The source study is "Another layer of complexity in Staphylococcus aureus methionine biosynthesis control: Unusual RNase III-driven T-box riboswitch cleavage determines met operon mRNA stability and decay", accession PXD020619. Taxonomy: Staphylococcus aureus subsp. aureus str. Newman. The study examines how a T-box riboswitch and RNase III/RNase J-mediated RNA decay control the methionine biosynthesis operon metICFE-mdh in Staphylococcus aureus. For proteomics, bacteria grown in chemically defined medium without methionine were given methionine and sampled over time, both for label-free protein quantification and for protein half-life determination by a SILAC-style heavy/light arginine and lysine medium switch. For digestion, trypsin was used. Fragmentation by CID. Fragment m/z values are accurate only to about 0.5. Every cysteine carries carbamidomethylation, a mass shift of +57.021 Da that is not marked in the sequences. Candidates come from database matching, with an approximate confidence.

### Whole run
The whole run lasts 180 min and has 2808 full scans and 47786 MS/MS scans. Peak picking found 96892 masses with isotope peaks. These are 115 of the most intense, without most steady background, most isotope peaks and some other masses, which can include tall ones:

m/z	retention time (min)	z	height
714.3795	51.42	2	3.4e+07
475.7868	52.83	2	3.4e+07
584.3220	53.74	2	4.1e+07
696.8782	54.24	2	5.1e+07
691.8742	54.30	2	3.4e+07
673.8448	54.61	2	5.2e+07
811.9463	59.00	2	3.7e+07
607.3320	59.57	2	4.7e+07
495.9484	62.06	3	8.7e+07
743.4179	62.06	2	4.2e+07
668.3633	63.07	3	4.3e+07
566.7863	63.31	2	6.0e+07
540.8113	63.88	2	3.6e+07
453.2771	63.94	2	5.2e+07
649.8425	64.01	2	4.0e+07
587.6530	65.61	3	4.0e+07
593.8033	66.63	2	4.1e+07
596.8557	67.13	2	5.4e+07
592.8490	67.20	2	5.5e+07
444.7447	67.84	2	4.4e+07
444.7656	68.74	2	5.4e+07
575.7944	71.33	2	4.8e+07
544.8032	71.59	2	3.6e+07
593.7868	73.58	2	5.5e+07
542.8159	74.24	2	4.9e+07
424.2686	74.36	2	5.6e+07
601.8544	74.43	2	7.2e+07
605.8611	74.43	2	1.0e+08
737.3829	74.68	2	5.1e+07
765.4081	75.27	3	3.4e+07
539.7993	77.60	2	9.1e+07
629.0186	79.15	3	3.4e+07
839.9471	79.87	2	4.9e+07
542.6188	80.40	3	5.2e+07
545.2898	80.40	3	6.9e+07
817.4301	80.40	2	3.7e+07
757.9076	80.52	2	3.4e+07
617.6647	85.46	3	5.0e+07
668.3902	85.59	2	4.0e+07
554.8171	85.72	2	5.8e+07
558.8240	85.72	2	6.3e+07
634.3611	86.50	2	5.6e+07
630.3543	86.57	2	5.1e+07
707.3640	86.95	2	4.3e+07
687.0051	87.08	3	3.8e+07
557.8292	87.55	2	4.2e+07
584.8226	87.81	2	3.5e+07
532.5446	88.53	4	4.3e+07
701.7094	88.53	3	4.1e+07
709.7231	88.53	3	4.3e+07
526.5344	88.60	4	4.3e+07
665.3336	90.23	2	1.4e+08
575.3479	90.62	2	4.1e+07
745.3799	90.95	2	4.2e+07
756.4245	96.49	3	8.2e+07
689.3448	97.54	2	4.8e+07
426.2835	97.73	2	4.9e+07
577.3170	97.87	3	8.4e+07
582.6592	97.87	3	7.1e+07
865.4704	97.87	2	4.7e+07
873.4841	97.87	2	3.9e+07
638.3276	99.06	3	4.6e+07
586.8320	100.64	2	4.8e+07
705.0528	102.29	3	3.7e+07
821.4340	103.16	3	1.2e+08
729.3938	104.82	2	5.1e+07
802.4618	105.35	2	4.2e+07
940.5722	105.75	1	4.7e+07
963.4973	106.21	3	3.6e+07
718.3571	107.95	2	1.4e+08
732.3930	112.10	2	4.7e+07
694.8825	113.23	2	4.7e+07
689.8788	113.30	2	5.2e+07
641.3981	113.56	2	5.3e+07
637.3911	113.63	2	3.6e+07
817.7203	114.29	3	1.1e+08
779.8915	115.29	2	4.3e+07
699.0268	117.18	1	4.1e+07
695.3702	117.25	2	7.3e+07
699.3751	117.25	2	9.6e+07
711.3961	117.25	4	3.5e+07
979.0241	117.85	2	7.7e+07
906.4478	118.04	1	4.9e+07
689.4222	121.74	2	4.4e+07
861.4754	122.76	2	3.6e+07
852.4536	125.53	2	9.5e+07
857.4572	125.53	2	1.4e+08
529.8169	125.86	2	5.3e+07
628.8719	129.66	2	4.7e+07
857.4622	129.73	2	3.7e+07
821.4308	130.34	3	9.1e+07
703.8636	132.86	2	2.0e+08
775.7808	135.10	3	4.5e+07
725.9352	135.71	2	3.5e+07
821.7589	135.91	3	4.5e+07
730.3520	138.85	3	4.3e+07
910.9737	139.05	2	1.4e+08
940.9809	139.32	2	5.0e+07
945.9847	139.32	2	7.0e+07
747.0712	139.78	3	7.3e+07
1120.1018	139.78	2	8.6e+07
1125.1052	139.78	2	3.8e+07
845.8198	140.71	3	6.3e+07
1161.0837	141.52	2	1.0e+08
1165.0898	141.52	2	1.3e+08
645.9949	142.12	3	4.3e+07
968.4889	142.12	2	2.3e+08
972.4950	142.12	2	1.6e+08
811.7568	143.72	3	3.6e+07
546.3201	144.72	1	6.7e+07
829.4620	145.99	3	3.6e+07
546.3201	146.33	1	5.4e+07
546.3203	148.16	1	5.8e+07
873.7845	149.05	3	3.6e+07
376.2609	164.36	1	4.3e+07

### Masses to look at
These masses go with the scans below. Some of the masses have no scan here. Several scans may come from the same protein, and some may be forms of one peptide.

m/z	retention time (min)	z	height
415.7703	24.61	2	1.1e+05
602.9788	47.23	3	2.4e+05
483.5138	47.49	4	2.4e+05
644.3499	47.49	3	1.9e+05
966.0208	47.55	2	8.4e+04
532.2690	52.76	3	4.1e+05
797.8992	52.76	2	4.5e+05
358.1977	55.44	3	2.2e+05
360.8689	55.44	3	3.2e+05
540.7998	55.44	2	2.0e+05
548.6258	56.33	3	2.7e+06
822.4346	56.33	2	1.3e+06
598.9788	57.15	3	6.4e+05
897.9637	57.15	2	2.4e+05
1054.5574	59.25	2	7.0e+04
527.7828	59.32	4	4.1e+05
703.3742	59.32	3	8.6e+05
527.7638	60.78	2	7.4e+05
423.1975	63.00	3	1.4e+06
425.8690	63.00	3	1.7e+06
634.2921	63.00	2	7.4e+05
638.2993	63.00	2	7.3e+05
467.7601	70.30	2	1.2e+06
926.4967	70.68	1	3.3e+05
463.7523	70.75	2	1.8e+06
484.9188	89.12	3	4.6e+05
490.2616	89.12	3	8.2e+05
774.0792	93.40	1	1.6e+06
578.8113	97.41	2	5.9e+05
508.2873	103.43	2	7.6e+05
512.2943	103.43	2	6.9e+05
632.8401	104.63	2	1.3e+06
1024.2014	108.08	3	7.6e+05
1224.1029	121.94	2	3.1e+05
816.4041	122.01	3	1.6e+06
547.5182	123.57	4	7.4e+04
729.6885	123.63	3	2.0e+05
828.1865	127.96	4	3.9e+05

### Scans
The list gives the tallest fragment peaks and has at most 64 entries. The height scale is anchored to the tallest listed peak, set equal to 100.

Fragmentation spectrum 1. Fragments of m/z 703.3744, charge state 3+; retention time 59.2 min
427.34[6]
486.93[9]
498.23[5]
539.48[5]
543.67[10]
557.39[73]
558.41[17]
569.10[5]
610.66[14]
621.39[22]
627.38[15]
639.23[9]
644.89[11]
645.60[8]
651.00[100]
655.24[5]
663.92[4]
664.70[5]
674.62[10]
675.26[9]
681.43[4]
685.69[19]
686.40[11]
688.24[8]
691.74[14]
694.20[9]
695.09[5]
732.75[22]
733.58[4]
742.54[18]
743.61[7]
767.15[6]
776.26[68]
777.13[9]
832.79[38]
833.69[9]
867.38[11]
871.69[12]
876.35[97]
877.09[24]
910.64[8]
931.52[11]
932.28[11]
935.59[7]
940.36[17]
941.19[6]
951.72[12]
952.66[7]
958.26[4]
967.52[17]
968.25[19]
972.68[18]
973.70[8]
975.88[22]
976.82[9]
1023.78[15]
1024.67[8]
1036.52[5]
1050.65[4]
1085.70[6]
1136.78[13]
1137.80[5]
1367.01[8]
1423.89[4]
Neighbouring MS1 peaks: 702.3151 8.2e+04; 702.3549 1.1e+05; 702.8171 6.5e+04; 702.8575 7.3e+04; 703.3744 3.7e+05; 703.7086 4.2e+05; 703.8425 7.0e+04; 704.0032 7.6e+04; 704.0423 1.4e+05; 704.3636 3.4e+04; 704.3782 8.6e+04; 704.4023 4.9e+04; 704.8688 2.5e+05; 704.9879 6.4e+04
Matched peaks:
427.34  b5-H2O
486.93  y9^2
539.48  y5-H2O
543.67  y10^2
557.39  y5
569.10  b11^2
610.66  b12-H2O^2
627.38  b7-H2O or y17^3
645.60  b7 or b19^3
651.00  y18^3
663.92  y12^2
674.62  y19^3
685.69  y6
732.75  y13^2
742.54  y7
743.61  y7+i
767.15  y14-H2O^2
776.26  y14^2
832.79  y15^2
871.69  y8
876.35  y16^2
940.36  y17^2
972.68  y9
973.70  y9+i
975.88  y18^2
1023.78  b10
1024.67  b10+i
1085.70  y10
1136.78  b11
1137.80  b11+i
1423.89  b14
Call: SAAQSLSHQILTEGKPAVDR
P(correct): 99%

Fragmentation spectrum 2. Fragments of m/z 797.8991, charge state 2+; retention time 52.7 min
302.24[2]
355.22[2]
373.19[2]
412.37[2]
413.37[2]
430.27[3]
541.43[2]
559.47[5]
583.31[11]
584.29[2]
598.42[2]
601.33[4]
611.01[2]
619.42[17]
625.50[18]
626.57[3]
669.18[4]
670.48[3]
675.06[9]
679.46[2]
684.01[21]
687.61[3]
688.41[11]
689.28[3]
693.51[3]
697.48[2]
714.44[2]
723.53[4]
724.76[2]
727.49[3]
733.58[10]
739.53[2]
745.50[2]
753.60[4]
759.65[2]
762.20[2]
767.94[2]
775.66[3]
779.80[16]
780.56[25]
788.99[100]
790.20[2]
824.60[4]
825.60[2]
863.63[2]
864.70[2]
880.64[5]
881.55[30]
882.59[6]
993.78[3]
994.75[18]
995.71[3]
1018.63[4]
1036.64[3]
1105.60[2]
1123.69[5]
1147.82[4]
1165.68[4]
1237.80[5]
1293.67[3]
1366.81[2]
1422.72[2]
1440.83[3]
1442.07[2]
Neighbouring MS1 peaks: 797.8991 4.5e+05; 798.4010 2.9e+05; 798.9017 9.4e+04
Matched peaks:
302.24  y2
412.37  y3-H2O
413.37  y3-NH3
430.27  y3
541.43  y4-H2O
559.47  y4
583.31  b5-H2O
601.33  b5
619.42  y10^2
670.48  y5-H2O
675.06  y11-H2O^2
684.01  y11^2
688.41  y5
689.28  y5+i
697.48  b6-NH3
714.44  b6
733.58  y12^2
753.60  b7-H2O
788.99  precursor-H2O^2
824.60  y6
825.60  y6+i
863.63  y7-H2O
881.55  y7
882.59  y7+i
994.75  y8
995.71  y8+i
1018.63  b9-H2O
1036.64  b9
1123.69  y9
1165.68  b10
1237.80  y10
1293.67  b11
1366.81  y11
1422.72  b12-H2O
1440.83  b12
Call: EVENELGK(+8.01)EEQFK(+8.01)
P(correct): 99%

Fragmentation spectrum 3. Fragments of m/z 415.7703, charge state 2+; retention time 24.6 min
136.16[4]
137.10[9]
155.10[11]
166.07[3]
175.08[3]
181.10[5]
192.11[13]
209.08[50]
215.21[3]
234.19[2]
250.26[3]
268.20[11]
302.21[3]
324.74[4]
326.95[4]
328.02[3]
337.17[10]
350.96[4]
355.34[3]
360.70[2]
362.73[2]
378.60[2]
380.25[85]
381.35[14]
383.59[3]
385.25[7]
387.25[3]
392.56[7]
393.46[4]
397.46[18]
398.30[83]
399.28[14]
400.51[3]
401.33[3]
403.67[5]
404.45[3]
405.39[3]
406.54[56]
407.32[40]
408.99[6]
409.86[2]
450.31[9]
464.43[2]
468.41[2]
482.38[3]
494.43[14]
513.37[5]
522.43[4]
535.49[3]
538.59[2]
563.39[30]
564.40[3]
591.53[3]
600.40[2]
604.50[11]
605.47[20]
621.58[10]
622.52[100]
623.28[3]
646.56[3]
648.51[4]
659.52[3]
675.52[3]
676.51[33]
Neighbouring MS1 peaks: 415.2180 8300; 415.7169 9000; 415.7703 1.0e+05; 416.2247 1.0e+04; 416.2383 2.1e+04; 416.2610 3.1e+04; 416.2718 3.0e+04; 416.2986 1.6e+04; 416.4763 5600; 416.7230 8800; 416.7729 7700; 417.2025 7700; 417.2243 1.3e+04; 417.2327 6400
Matched peaks:
137.10  y1-H2O
155.10  y1
181.10  a2
192.11  b2-NH3
209.08  b2
250.26  y2-H2O
268.20  y2
337.17  b3
380.25  y6^2
381.35  y3
406.54  precursor-H2O^2
450.31  b4
494.43  y4
563.39  b5
564.40  b5+i
604.50  y5-H2O
605.47  y5-NH3
622.52  y5
648.51  a6
659.52  b6-NH3
676.51  b6
Call: AHQLIIK(+8.01)
P(correct): 99%

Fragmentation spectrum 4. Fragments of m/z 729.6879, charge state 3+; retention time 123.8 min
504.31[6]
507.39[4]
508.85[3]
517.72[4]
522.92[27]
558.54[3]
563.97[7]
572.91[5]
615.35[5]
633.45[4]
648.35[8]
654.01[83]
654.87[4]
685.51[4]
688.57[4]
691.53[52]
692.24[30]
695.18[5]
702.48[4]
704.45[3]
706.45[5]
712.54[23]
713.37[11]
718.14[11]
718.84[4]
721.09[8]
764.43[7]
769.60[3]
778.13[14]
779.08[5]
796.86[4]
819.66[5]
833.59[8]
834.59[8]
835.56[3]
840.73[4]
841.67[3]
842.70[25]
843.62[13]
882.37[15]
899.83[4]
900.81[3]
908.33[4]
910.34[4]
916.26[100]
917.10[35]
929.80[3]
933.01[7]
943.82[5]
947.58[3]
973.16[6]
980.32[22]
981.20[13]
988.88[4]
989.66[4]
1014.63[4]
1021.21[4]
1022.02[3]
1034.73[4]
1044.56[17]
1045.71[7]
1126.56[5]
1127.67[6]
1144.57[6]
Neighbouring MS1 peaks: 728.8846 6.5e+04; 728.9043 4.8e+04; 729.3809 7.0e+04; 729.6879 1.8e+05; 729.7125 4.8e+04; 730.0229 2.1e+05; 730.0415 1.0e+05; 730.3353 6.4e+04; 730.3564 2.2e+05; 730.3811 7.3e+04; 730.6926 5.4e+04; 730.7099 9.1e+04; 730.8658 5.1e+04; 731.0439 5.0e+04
Matched peaks:
504.31  b4
615.35  b5-H2O
654.01  y15^3
691.53  y16^3
706.45  y5
712.54  y11^2
764.43  b6
778.13  y12^2
842.70  y13^2
916.26  y14^2
980.32  y15^2
Call: DIKFEMPYEEAKEWMLK
P(correct): 99%

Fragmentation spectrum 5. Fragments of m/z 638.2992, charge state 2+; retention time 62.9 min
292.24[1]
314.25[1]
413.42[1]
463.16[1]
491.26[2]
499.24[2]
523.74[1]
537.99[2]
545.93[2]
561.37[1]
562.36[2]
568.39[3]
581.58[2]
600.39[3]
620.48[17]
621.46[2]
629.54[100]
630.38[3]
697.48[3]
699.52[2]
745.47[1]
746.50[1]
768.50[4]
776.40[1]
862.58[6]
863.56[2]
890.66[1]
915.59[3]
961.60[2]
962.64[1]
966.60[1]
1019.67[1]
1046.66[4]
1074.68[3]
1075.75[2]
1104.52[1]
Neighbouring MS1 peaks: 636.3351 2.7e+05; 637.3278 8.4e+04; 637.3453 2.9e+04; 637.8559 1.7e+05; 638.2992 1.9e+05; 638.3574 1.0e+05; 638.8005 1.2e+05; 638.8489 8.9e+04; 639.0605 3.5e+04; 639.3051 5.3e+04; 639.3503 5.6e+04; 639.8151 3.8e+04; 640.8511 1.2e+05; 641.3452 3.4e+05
Matched peaks:
568.39  y4
629.54  precursor-H2O^2
697.48  y5
768.50  y6
915.59  y7
1046.66  y8
Call: QTMFAEFEHK(+8.01)
P(correct): 99%

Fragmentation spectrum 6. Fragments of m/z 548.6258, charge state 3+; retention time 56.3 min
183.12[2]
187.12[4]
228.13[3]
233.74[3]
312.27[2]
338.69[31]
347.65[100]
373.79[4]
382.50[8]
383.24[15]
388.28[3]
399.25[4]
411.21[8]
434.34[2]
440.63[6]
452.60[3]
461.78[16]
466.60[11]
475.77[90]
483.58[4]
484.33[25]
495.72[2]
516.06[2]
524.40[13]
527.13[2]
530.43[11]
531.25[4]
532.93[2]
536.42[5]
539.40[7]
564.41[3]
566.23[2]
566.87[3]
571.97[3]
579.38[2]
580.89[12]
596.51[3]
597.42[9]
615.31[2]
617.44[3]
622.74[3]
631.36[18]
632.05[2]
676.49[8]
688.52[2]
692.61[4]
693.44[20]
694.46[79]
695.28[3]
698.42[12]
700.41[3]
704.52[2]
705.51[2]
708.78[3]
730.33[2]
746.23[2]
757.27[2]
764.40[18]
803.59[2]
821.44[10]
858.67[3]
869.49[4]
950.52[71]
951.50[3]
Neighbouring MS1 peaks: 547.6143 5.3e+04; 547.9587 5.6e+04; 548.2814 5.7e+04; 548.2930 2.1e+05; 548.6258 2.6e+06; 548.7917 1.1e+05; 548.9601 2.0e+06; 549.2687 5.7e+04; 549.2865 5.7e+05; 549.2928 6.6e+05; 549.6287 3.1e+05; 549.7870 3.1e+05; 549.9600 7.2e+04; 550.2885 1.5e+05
Matched peaks:
347.65  b6^2 or y6^2
383.24  y3
411.21  b8^2
475.77  b9^2
484.33  y4
524.40  b10^2
564.41  b5
579.38  y5-H2O
580.89  b11^2
597.42  y5
631.36  b12^2
676.49  y6-H2O
693.44  b6
694.46  y6
695.28  y6+i
764.40  b7
821.44  b8
950.52  b9
Call: IHAIEEAGEPLTPTR(+10.01)
P(correct): 99%

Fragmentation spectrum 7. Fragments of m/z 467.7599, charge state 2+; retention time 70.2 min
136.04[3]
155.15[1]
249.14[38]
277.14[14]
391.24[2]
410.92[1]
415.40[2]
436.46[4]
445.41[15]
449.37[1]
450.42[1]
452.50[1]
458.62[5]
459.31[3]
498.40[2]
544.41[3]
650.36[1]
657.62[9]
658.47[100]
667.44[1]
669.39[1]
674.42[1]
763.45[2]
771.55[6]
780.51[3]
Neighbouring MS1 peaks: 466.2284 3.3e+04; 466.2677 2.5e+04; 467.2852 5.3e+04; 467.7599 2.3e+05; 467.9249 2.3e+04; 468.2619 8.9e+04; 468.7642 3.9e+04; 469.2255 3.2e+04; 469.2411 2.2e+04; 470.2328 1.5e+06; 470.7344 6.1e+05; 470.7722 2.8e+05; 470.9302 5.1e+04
Matched peaks:
249.14  a2
277.14  b2
391.24  b3
415.40  y3
544.41  y4
658.47  y5
667.44  b5
771.55  y6
780.51  b6
Call: YINEFLK(+8.01)
P(correct): 90%
Runners-up: YLNEFLK(+8.01) - 10%

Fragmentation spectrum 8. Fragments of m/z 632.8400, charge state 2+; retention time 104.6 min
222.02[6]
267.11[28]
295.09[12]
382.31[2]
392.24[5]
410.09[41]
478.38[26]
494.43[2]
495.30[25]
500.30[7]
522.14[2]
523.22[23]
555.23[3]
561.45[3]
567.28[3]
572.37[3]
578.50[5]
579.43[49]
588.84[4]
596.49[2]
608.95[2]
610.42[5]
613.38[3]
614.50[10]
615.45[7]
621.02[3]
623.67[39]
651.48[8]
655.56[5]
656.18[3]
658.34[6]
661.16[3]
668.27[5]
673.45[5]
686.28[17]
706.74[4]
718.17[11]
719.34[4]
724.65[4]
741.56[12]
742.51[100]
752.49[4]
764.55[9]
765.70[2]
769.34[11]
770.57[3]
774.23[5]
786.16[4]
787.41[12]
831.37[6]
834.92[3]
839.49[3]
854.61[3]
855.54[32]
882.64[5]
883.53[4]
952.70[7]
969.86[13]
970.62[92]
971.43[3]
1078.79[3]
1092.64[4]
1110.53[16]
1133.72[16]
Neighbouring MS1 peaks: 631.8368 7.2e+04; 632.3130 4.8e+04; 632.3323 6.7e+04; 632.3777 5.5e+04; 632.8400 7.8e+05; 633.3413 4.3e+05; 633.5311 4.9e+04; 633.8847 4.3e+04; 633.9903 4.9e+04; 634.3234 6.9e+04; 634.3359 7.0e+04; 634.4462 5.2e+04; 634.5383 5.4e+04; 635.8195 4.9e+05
Matched peaks:
267.11  a2
295.09  b2
382.31  a3
392.24  b3-H2O
410.09  b3
478.38  y4
495.30  a4
523.22  b4
561.45  y5-H2O
579.43  y5
623.67  precursor-H2O^2
658.34  a5
668.27  b5-H2O
686.28  b5
742.51  y6
769.34  b6-H2O
787.41  b6
855.54  y7
970.62  y8
971.43  y8+i
1092.64  b9-H2O
1110.53  b9
1133.72  y9
Call: MYDLYTPLIK(+8.01)
P(correct): 50%
Runners-up: MYDIYTPLIK(+8.01) - 50%

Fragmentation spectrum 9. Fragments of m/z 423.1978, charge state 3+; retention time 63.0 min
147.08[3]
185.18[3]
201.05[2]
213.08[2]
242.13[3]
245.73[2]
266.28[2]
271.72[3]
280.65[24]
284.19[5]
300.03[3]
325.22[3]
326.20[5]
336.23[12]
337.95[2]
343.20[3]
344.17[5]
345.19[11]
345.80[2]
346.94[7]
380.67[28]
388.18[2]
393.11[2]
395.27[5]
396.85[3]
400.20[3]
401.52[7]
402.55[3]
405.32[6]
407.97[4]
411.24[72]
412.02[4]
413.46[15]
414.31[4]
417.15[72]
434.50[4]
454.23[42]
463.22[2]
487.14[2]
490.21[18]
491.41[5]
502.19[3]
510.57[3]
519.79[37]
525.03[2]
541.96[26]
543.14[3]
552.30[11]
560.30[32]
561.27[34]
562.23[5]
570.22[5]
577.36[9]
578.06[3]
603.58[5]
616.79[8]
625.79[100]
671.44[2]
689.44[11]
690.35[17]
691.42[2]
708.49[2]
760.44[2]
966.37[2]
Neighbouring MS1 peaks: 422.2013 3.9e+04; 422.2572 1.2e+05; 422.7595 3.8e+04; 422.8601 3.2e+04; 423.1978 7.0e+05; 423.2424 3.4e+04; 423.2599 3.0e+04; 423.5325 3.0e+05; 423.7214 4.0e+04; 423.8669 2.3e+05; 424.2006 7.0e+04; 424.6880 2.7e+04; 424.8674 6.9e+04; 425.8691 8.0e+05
Against scan 5, this peptide measures about 8.01 Da lighter. Shifted by that mass: that scan's y4 to 560.30, y5 to 689.44, y6 to 760.44.
Matched peaks:
147.08  y1
280.65  y4^2
284.19  y2
336.23  y5-H2O^2
343.20  b3-H2O
344.17  b3-NH3
345.19  y5^2
380.67  y6^2 or y9^3
395.27  y3-H2O
413.46  y3
414.31  y3+i
417.15  precursor-H2O^3
454.23  y7^2
490.21  b4-H2O
491.41  b4-H2O+i
519.79  y8^2
552.30  b9-H2O^2
560.30  y4
561.27  b9^2
689.44  y5
690.35  b6-H2O
691.42  b6-H2O+i
708.49  b6
760.44  y6
Call: QTMFAEFEHK
P(correct): 99%

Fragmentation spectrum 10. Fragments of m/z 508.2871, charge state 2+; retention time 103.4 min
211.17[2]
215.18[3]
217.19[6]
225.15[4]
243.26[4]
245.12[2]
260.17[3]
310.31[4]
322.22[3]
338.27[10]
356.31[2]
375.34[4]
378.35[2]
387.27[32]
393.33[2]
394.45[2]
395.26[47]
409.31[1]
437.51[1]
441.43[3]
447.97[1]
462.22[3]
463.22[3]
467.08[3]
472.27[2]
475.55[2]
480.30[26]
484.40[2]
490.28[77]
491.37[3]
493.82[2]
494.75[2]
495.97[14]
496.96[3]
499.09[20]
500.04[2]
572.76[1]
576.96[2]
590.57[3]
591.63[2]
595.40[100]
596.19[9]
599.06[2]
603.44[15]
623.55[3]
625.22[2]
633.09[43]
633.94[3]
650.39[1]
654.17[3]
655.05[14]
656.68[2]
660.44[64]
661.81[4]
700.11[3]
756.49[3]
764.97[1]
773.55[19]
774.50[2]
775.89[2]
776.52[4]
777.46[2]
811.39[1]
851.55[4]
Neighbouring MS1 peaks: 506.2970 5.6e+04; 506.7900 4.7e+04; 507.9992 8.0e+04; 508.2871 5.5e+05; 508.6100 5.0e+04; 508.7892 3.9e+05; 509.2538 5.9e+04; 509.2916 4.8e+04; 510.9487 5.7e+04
Matched peaks:
215.18  a2
225.15  b2-H2O
260.17  y2
338.27  b3-H2O
356.31  b3
375.34  y3
387.27  y7^2
395.26  b4-H2O
490.28  y4
491.37  y4+i
499.09  precursor-H2O^2
603.44  y5
660.44  y6
773.55  y7
774.50  y7+i
851.55  b8-H2O
Call: ELLGLDDLK
P(correct): 99%

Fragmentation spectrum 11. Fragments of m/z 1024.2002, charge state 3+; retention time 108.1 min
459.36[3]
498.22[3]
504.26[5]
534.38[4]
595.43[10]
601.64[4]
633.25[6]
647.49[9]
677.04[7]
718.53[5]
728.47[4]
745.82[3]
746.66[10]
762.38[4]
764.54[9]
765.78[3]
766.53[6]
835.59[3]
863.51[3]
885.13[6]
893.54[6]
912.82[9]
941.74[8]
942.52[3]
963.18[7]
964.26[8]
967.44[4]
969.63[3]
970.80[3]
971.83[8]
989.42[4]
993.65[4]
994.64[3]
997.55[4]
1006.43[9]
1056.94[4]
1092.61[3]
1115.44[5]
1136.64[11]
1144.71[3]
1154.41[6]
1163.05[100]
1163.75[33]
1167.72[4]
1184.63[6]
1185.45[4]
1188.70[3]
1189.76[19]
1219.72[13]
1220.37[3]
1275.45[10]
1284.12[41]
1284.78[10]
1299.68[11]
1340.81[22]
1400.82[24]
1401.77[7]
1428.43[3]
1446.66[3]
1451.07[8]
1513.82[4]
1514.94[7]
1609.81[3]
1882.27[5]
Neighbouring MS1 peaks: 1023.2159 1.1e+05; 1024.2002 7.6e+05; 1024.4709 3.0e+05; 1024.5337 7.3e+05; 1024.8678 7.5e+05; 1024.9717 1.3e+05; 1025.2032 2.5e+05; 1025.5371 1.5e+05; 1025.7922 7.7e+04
Matched peaks:
504.26  b5
595.43  y11^2
633.25  b6
677.04  y12^2
728.47  b7-H2O
746.66  b7
941.74  b17^2
964.26  y17^2
1092.61  y10
1163.05  y21^2
1189.76  y11
1219.72  y22^2
1275.45  y23-H2O^2
1284.12  y23^2
1340.81  y24^2
1451.07  y26^2
Call: VAGYIEIPDADIK(+8.01)EPVYPGPATPEQLNR(+10.01)
P(correct): 90%

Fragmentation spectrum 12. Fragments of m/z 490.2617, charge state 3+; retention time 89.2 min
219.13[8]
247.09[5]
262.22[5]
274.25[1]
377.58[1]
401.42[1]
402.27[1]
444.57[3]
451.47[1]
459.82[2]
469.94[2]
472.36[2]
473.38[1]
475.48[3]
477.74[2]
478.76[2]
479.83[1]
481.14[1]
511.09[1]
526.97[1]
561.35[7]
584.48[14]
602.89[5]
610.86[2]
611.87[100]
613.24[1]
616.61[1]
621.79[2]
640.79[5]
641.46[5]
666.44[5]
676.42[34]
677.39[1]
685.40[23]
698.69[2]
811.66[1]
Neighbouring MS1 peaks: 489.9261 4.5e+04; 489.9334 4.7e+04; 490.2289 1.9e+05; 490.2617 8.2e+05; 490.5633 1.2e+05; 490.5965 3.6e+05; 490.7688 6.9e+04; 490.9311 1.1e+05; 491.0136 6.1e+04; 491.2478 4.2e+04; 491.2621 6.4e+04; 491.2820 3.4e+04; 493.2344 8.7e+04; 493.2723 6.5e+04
Matched peaks:
219.13  a2
247.09  b2
561.35  y8^2
602.89  y9-H2O^2
611.87  y9^2
676.42  y10-H2O^2
685.40  y10^2
Call: VFTYFLDEYK(+8.01)K(+8.01)
P(correct): 99%

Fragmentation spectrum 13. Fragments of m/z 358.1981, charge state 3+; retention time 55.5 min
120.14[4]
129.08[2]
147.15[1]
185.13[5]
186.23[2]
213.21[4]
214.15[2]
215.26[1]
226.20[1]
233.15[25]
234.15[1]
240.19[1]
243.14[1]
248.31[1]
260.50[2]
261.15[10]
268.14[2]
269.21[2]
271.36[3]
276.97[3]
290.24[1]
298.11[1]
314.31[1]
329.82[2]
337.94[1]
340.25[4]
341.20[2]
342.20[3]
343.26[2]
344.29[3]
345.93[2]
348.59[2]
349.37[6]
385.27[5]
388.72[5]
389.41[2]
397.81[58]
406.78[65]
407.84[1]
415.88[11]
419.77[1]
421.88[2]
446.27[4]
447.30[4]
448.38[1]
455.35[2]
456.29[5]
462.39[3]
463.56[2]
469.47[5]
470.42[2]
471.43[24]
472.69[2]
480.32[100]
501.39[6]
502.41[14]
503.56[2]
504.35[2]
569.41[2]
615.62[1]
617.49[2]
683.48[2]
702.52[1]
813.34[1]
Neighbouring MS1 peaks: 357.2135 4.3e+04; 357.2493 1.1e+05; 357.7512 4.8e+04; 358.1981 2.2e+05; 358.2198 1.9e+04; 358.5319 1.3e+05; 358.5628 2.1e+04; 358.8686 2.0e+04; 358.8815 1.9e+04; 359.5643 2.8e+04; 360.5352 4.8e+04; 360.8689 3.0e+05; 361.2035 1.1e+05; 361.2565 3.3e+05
Matched peaks:
120.14  immonium F
233.15  a2
261.15  b2
342.20  y6^2
385.27  y3
397.81  y7-H2O^2
406.78  y7^2
456.29  y4
471.43  y8-H2O^2
480.32  y8^2
569.41  y5
617.49  b5
683.48  y6
Call: LFENLAHTK
P(correct): 99%

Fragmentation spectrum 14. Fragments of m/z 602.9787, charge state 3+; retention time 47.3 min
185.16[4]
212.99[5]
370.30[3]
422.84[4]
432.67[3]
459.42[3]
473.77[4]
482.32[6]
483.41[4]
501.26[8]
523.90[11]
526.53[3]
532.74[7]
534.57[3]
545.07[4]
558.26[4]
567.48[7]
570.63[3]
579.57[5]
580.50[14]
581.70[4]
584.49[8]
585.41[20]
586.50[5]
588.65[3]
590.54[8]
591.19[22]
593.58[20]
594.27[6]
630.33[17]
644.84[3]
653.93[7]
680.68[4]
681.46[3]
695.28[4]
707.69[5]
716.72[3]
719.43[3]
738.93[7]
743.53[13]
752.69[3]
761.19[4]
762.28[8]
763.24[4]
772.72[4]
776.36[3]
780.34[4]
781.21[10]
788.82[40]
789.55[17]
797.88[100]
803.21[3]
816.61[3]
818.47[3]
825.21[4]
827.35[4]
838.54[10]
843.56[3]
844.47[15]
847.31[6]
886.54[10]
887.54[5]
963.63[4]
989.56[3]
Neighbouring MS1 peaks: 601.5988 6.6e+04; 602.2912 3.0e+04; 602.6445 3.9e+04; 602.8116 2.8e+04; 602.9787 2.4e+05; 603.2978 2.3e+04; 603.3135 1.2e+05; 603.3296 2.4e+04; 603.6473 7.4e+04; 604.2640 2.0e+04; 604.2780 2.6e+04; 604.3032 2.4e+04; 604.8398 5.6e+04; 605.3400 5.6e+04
Matched peaks:
185.16  a2
482.32  b9^2
501.26  y4
523.90  b10-H2O^2
630.33  y5
653.93  b12^2
719.43  b13^2
743.53  y6
762.28  y13^2
788.82  y14-H2O^2
797.88  y14^2
838.54  y15-H2O^2
844.47  y7
963.63  b9
Call: LVANDK(+8.01)NEATLEMTNK(+8.01)
P(correct): 99%

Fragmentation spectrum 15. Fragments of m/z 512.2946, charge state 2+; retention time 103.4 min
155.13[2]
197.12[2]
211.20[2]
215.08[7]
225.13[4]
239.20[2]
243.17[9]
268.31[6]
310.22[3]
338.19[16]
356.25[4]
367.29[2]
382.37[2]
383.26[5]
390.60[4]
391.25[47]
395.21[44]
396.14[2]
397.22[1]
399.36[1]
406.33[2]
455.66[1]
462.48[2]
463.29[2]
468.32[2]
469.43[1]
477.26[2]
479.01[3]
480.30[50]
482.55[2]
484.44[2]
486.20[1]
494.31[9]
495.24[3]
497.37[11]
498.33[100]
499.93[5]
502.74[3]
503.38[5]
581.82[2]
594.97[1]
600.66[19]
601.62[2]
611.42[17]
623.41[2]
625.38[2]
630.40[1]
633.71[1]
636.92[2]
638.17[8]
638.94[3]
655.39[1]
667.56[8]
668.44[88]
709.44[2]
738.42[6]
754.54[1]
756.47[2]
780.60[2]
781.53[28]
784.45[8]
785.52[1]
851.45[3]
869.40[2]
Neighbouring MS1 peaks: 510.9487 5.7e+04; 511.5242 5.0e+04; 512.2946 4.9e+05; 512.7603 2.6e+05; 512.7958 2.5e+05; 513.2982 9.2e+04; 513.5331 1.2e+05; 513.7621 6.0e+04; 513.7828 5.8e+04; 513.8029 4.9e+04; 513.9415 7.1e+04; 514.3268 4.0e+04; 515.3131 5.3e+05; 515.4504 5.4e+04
Against scan 10, the neutral mass is about 8.01 Da heavier. The peaks in common include scan 10's b3. Shifted by that mass: that scan's y2 to 268.31, y3 to 383.26, y4 to 498.33, y5 to 611.42, y6 to 668.44.
Matched peaks:
225.13  b2-H2O
243.17  b2
268.31  y2
338.19  b3-H2O
356.25  b3
383.26  y3
391.25  y7^2
395.21  b4-H2O
396.14  b4-H2O+i
498.33  y4
503.38  precursor-H2O^2
611.42  y5
668.44  y6
738.42  b7-H2O
756.47  b7
781.53  y7
851.45  b8-H2O
Call: ELLGLDDLK(+8.01)
P(correct): 99%

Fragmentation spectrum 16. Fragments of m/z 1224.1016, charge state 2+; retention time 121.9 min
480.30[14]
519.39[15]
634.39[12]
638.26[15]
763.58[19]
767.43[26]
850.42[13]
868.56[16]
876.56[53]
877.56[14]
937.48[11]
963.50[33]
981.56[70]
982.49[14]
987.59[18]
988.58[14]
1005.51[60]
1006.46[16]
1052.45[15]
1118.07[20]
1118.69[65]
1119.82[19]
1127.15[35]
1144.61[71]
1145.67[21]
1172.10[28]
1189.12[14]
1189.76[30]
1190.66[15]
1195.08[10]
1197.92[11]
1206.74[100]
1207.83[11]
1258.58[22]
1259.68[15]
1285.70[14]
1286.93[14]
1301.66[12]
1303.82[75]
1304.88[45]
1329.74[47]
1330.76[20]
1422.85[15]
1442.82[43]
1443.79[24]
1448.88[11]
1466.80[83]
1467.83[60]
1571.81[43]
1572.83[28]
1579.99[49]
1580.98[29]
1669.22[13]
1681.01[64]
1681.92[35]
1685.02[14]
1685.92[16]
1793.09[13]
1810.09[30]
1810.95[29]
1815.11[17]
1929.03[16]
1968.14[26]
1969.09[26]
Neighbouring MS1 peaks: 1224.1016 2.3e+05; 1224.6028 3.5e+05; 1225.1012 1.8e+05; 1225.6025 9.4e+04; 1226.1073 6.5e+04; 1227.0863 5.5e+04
Matched peaks:
480.30  b5
519.39  y5
634.39  y6
638.26  b7
763.58  y7
767.43  b8
850.42  b9-H2O
868.56  b9
876.56  y8
877.56  y8+i
963.50  b10-H2O
981.56  b10
982.49  b10+i
987.59  y9-H2O
1005.51  y9
1006.46  y9+i
1118.69  y10
1119.82  y10+i
1127.15  y21^2
1144.61  b11
1145.67  b11+i
1189.76  y11
1190.66  y11+i
1258.58  b12
1259.68  b12+i
1285.70  y12-H2O
1301.66  a13
1303.82  y12
1304.88  y12+i
1329.74  b13
1330.76  b13+i
1442.82  b14
1443.79  b14+i
1448.88  y13-H2O
1466.80  y13
1467.83  y13+i
1571.81  b15
1572.83  b15+i
1579.99  y14
1580.98  y14+i
1681.01  y15
1681.92  y15+i
1685.02  b16
1685.92  b16+i
1810.09  y16
1810.95  y16+i
1929.03  b18
1968.14  y18
1969.09  y18+i
Call: GHIGDSAETLYNALELEDTLGTK
P(correct): 99%

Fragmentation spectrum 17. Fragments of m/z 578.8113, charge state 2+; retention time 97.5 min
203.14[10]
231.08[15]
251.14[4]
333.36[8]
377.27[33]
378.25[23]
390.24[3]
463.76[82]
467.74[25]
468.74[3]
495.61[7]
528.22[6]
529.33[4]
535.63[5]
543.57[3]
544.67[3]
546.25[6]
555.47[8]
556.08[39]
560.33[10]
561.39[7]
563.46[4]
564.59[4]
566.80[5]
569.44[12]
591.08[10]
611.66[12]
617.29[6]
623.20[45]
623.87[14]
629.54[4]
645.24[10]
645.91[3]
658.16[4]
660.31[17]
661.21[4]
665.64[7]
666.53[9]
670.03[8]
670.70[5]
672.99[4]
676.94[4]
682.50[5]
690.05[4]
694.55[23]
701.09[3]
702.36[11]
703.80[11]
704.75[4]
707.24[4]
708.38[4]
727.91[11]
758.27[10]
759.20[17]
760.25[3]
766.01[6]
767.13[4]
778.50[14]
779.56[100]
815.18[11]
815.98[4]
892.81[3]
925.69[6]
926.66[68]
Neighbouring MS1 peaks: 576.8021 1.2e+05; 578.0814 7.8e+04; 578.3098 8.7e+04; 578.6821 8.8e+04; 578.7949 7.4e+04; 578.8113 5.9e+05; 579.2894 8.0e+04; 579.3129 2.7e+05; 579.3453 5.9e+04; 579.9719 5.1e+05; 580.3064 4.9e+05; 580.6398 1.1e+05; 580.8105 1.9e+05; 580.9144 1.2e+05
Matched peaks:
203.14  a2
231.08  b2
463.76  y8^2
569.44  y5
645.24  b6
682.50  y6
779.56  y7
926.66  y8
Call: VMFPIGDIEK(+8.01)
P(correct): 99%

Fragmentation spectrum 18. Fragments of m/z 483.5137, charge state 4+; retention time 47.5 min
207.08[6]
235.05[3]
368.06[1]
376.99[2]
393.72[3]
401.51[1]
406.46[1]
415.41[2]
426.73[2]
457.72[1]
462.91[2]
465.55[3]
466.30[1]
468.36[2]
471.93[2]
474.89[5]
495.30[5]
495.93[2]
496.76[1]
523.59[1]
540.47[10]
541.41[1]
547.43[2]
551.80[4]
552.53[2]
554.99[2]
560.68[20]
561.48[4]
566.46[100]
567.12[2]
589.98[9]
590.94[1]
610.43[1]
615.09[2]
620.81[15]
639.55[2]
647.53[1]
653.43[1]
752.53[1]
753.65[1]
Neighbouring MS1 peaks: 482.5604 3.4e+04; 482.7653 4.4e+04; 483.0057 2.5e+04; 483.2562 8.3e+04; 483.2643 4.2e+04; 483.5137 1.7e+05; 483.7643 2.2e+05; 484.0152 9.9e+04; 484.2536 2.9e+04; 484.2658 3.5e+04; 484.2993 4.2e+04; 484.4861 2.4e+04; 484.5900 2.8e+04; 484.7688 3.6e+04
Matched peaks:
207.08  a2
235.05  b2
462.91  b9-H2O^2
495.30  y10^2
551.80  y11^2
560.68  y17-H2O^3 or y17-NH3^3
566.46  y17^3
620.81  y18^3
Call: AYGAHNNTLGATLAGEVK(+8.01)K(+8.01)
P(correct): 99%

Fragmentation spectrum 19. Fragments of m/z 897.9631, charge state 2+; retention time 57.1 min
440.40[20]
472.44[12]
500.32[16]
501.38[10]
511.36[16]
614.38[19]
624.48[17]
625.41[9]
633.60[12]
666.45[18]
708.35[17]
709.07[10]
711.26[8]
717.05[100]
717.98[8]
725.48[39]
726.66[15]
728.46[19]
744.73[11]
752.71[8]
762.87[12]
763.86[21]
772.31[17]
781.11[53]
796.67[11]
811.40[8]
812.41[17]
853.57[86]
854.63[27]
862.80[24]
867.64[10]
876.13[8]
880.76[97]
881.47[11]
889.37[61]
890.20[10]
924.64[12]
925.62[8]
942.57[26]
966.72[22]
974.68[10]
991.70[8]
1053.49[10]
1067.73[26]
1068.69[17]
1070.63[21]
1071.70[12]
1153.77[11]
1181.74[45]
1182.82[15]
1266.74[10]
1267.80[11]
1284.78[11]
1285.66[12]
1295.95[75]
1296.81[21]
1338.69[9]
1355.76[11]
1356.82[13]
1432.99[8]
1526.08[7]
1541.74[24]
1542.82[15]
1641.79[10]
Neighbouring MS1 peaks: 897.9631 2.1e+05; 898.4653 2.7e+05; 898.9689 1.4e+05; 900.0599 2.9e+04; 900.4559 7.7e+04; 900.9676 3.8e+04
Matched peaks:
440.40  y4
472.44  a5
500.32  b5
511.36  y5
614.38  b6
624.48  y6
625.41  y6+i
717.05  y14^2
725.48  y7
726.66  y7+i
728.46  b7
752.71  y15^2
781.11  y16^2
796.67  y8
811.40  b8-H2O
812.41  b8-NH3
853.57  y9
854.63  y9+i
862.80  y17^2
889.37  precursor-H2O^2
942.57  b9
966.72  y10
1053.49  b11-NH3
1067.73  y11
1068.69  y11+i
1070.63  b11
1071.70  b11+i
1181.74  y12
1182.82  y12+i
1266.74  b13-H2O
1267.80  b13-NH3
1284.78  b13
1295.95  y13
1296.81  y13+i
1338.69  b14-NH3
1355.76  b14
1432.99  y14
1541.74  b16
1542.82  b16+i
Call: AYGAHNNTLGATLAGEVK(+8.01)
P(correct): 99%

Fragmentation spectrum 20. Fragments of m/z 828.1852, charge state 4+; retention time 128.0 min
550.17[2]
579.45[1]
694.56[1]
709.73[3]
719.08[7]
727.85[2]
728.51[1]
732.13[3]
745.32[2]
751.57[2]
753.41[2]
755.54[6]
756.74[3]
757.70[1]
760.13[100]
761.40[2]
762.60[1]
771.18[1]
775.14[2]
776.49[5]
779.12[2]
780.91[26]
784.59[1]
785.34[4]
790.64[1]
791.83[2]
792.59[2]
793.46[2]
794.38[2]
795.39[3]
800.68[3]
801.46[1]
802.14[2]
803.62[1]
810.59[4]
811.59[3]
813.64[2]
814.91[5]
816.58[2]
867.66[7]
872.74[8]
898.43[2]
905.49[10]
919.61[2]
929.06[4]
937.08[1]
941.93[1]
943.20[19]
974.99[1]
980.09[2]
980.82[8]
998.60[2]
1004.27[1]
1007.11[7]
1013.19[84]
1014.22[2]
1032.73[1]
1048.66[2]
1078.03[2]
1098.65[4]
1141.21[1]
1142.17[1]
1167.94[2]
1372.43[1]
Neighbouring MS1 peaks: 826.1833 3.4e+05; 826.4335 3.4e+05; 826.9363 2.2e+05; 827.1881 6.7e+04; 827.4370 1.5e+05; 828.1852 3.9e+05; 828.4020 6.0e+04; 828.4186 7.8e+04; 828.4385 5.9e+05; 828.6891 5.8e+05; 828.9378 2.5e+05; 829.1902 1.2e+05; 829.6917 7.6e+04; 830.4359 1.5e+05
Matched peaks:
800.68  y14^2
872.74  y16^2
905.49  y24^3
943.20  y25^3
1013.19  y27^3
1098.65  y10
Call: DGTPIILLNDHYTLGSYPQIGTIASYHLTK(+8.01)
P(correct): 70%

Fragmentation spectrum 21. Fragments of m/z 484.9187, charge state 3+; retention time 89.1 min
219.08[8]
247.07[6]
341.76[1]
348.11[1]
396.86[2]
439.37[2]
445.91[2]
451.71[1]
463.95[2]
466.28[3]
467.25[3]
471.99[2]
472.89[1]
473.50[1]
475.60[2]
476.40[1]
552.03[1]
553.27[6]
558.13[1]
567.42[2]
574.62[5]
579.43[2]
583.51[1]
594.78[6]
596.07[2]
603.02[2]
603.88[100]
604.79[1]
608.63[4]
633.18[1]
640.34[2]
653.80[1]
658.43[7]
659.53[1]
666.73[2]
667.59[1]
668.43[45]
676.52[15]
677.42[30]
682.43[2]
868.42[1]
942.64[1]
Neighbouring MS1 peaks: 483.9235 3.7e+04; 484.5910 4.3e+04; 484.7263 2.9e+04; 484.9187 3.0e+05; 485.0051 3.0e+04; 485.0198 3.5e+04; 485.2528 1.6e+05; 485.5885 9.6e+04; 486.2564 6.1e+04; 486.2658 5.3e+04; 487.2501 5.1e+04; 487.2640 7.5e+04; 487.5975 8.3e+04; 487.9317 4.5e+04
Against scan 12, this peptide measures about 16.03 Da lighter. The peaks in common include scan 12's b2. Shifted by that mass, divided by the ion's charge: that scan's y8^2 to 553.27, y9^2 to 603.88, y10^2 to 677.42.
Matched peaks:
219.08  a2
247.07  b2
471.99  y7^2
553.27  y8^2
594.78  y9-H2O^2
603.88  y9^2
658.43  b5
659.53  b5+i
668.43  y10-H2O^2
677.42  y10^2
682.43  y5
Call: VFTYFLDEYKK
P(correct): 99%

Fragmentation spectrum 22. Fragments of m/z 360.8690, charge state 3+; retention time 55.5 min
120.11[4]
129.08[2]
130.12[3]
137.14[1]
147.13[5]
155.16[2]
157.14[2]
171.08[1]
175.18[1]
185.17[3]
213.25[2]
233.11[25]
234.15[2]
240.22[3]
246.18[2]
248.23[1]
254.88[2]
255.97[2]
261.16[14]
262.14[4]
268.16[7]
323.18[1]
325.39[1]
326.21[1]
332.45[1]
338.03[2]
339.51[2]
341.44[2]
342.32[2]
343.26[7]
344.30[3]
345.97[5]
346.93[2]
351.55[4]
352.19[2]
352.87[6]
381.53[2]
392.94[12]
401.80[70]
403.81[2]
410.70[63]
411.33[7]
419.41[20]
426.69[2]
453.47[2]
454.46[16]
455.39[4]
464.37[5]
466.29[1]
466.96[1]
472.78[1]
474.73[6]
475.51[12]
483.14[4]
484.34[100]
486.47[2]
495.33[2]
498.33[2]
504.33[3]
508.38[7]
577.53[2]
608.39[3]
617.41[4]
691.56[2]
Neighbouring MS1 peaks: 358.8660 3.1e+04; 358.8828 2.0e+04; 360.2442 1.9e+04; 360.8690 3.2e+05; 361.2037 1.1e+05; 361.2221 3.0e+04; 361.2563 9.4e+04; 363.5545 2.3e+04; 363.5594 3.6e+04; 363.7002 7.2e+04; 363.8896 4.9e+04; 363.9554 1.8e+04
Compared with scan 13, the neutral mass is about 8.01 Da heavier. Shared peaks include that scan's b2 and b5. Moved by the same mass, divided by the ion's charge: scan 13's y4 to 464.37, y6 to 691.56, y7^2 to 410.70, y8^2 to 484.34.
Matched peaks:
120.11  immonium F
233.11  a2 or y4^2
261.16  b2
401.80  y7-H2O^2
410.70  y7^2
464.37  y4
475.51  y8-H2O^2
484.34  y8^2
504.33  b4
617.41  b5
691.56  y6
Call: LFENLAHTK(+8.01)
P(correct): 99%

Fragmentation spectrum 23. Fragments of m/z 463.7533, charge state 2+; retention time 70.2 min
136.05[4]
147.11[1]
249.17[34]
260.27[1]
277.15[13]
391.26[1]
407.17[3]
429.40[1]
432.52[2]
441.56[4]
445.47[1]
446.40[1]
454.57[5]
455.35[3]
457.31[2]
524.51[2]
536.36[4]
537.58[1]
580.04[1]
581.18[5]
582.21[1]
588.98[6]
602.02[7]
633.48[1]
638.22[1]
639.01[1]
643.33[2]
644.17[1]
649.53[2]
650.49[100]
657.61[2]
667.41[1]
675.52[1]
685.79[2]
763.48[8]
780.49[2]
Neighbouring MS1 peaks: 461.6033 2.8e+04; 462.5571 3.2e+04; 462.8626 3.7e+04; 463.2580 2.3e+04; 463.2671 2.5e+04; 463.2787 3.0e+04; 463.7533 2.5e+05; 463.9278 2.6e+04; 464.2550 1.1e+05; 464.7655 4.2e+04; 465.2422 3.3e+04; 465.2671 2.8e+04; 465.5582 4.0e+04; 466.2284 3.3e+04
Relative to scan 7, the neutral mass is about 8.01 Da lighter. Shared peaks include that scan's b2 and b6. Shifted by that mass: scan 7's y3 to 407.17, y4 to 536.36, y5 to 650.49.
Matched peaks:
147.11  y1
249.17  a2
277.15  b2
407.17  y3
536.36  y4
650.49  y5
780.49  b6
Call: YINEFLK
P(correct): 98%

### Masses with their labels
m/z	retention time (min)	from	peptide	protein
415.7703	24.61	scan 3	AHQLIIK(+8.01)	Oligopeptidase F (A0A0H3KBV6)
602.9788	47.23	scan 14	LVANDK(+8.01)NEATLEMTNK(+8.01)	Allophanate hydrolase subunit 2 (A0A0H3KF20)
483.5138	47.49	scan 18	AYGAHNNTLGATLAGEVK(+8.01)K(+8.01)	Oligopeptidase F (A0A0H3KBV6)
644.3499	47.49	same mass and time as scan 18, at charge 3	AYGAHNNTLGATLAGEVK(+8.01)K(+8.01)	Oligopeptidase F (A0A0H3KBV6)
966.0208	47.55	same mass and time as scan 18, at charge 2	AYGAHNNTLGATLAGEVK(+8.01)K(+8.01)	Oligopeptidase F (A0A0H3KBV6)
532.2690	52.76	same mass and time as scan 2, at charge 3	EVENELGK(+8.01)EEQFK(+8.01)	Oligopeptidase F (A0A0H3KBV6)
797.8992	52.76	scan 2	EVENELGK(+8.01)EEQFK(+8.01)	Oligopeptidase F (A0A0H3KBV6)
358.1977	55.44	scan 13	LFENLAHTK	Allophanate hydrolase subunit 2 (A0A0H3KF20)
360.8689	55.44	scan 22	LFENLAHTK(+8.01)	Allophanate hydrolase subunit 2 (A0A0H3KF20)
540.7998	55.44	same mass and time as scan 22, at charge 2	LFENLAHTK(+8.01)	Allophanate hydrolase subunit 2 (A0A0H3KF20)
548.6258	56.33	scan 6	IHAIEEAGEPLTPTR(+10.01)	Oligopeptidase F (A0A0H3KBV6)
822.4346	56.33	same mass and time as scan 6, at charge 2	IHAIEEAGEPLTPTR(+10.01)	Oligopeptidase F (A0A0H3KBV6)
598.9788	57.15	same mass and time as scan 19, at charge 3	AYGAHNNTLGATLAGEVK(+8.01)	Oligopeptidase F (A0A0H3KBV6)
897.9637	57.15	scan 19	AYGAHNNTLGATLAGEVK(+8.01)	Oligopeptidase F (A0A0H3KBV6)
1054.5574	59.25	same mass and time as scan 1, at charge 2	SAAQSLSHQILTEGKPAVDR	Oligopeptidase F (A0A0H3KBV6)
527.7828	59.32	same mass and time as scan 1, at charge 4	SAAQSLSHQILTEGKPAVDR	Oligopeptidase F (A0A0H3KBV6)
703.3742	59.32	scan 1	SAAQSLSHQILTEGKPAVDR	Oligopeptidase F (A0A0H3KBV6)
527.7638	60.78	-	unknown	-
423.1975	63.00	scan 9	QTMFAEFEHK	Oligopeptidase F (A0A0H3KBV6)
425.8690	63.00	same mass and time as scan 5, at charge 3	QTMFAEFEHK(+8.01)	Oligopeptidase F (A0A0H3KBV6)
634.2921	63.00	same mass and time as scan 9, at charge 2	QTMFAEFEHK	Oligopeptidase F (A0A0H3KBV6)
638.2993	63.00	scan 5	QTMFAEFEHK(+8.01)	Oligopeptidase F (A0A0H3KBV6)
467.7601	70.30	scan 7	YINEFLK(+8.01)	Oligopeptidase F (A0A0H3KBV6)
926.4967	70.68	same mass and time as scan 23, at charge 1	YINEFLK	Oligopeptidase F (A0A0H3KBV6)
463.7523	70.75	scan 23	YINEFLK	Oligopeptidase F (A0A0H3KBV6)
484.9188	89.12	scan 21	VFTYFLDEYKK	mnmA
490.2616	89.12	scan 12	VFTYFLDEYK(+8.01)K(+8.01)	mnmA
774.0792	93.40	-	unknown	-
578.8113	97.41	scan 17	VMFPIGDIEK(+8.01)	mnmA
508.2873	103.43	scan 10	ELLGLDDLK	Oligopeptidase F (A0A0H3KBV6)
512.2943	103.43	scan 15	ELLGLDDLK(+8.01)	Oligopeptidase F (A0A0H3KBV6)
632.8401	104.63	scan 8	MYDLYTPLIK(+8.01) (I or L uncertain)	Oligopeptidase F (A0A0H3KBV6)
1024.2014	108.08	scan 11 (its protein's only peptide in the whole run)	VAGYIEIPDADIK(+8.01)EPVYPGPATPEQLNR(+10.01)	srtA (rests on one peptide)
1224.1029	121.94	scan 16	GHIGDSAETLYNALELEDTLGTK	Oligopeptidase F (A0A0H3KBV6)
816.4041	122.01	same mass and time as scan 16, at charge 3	GHIGDSAETLYNALELEDTLGTK	Oligopeptidase F (A0A0H3KBV6)
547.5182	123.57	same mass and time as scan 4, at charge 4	DIKFEMPYEEAKEWMLK	Oligopeptidase F (A0A0H3KBV6)
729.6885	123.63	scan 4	DIKFEMPYEEAKEWMLK	Oligopeptidase F (A0A0H3KBV6)
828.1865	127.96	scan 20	DGTPIILLNDHYTLGSYPQIGTIASYHLTK(+8.01) (uncertain)	Allophanate hydrolase subunit 2 (A0A0H3KF20), if the peptide is right

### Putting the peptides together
- Scans 1, 2, 3, 4, 5, 6, 7, 8, 9, 10, 15, 16, 18, 19 and 23: 12 peptides of Oligopeptidase F (NWMN_0870, A0A0H3KBV6). These scans cover residues 37-72, 100-106, 226-244, 295-330, 461-485 and 532-558 of its 602 residues.
- Scans 12, 17 and 21: 2 peptides of tRNA-specific 2-thiouridylase MnmA (mnmA, A6QHG3). These scans cover residues 82-92 and 166-175 of its 372 residues.
- Scans 13, 14 and 22: 2 peptides of Allophanate hydrolase subunit 2 (NWMN_0686, A0A0H3KF20). These scans cover residues 44-59 and 164-172 of its 334 residues. Scan 20 may belong here too.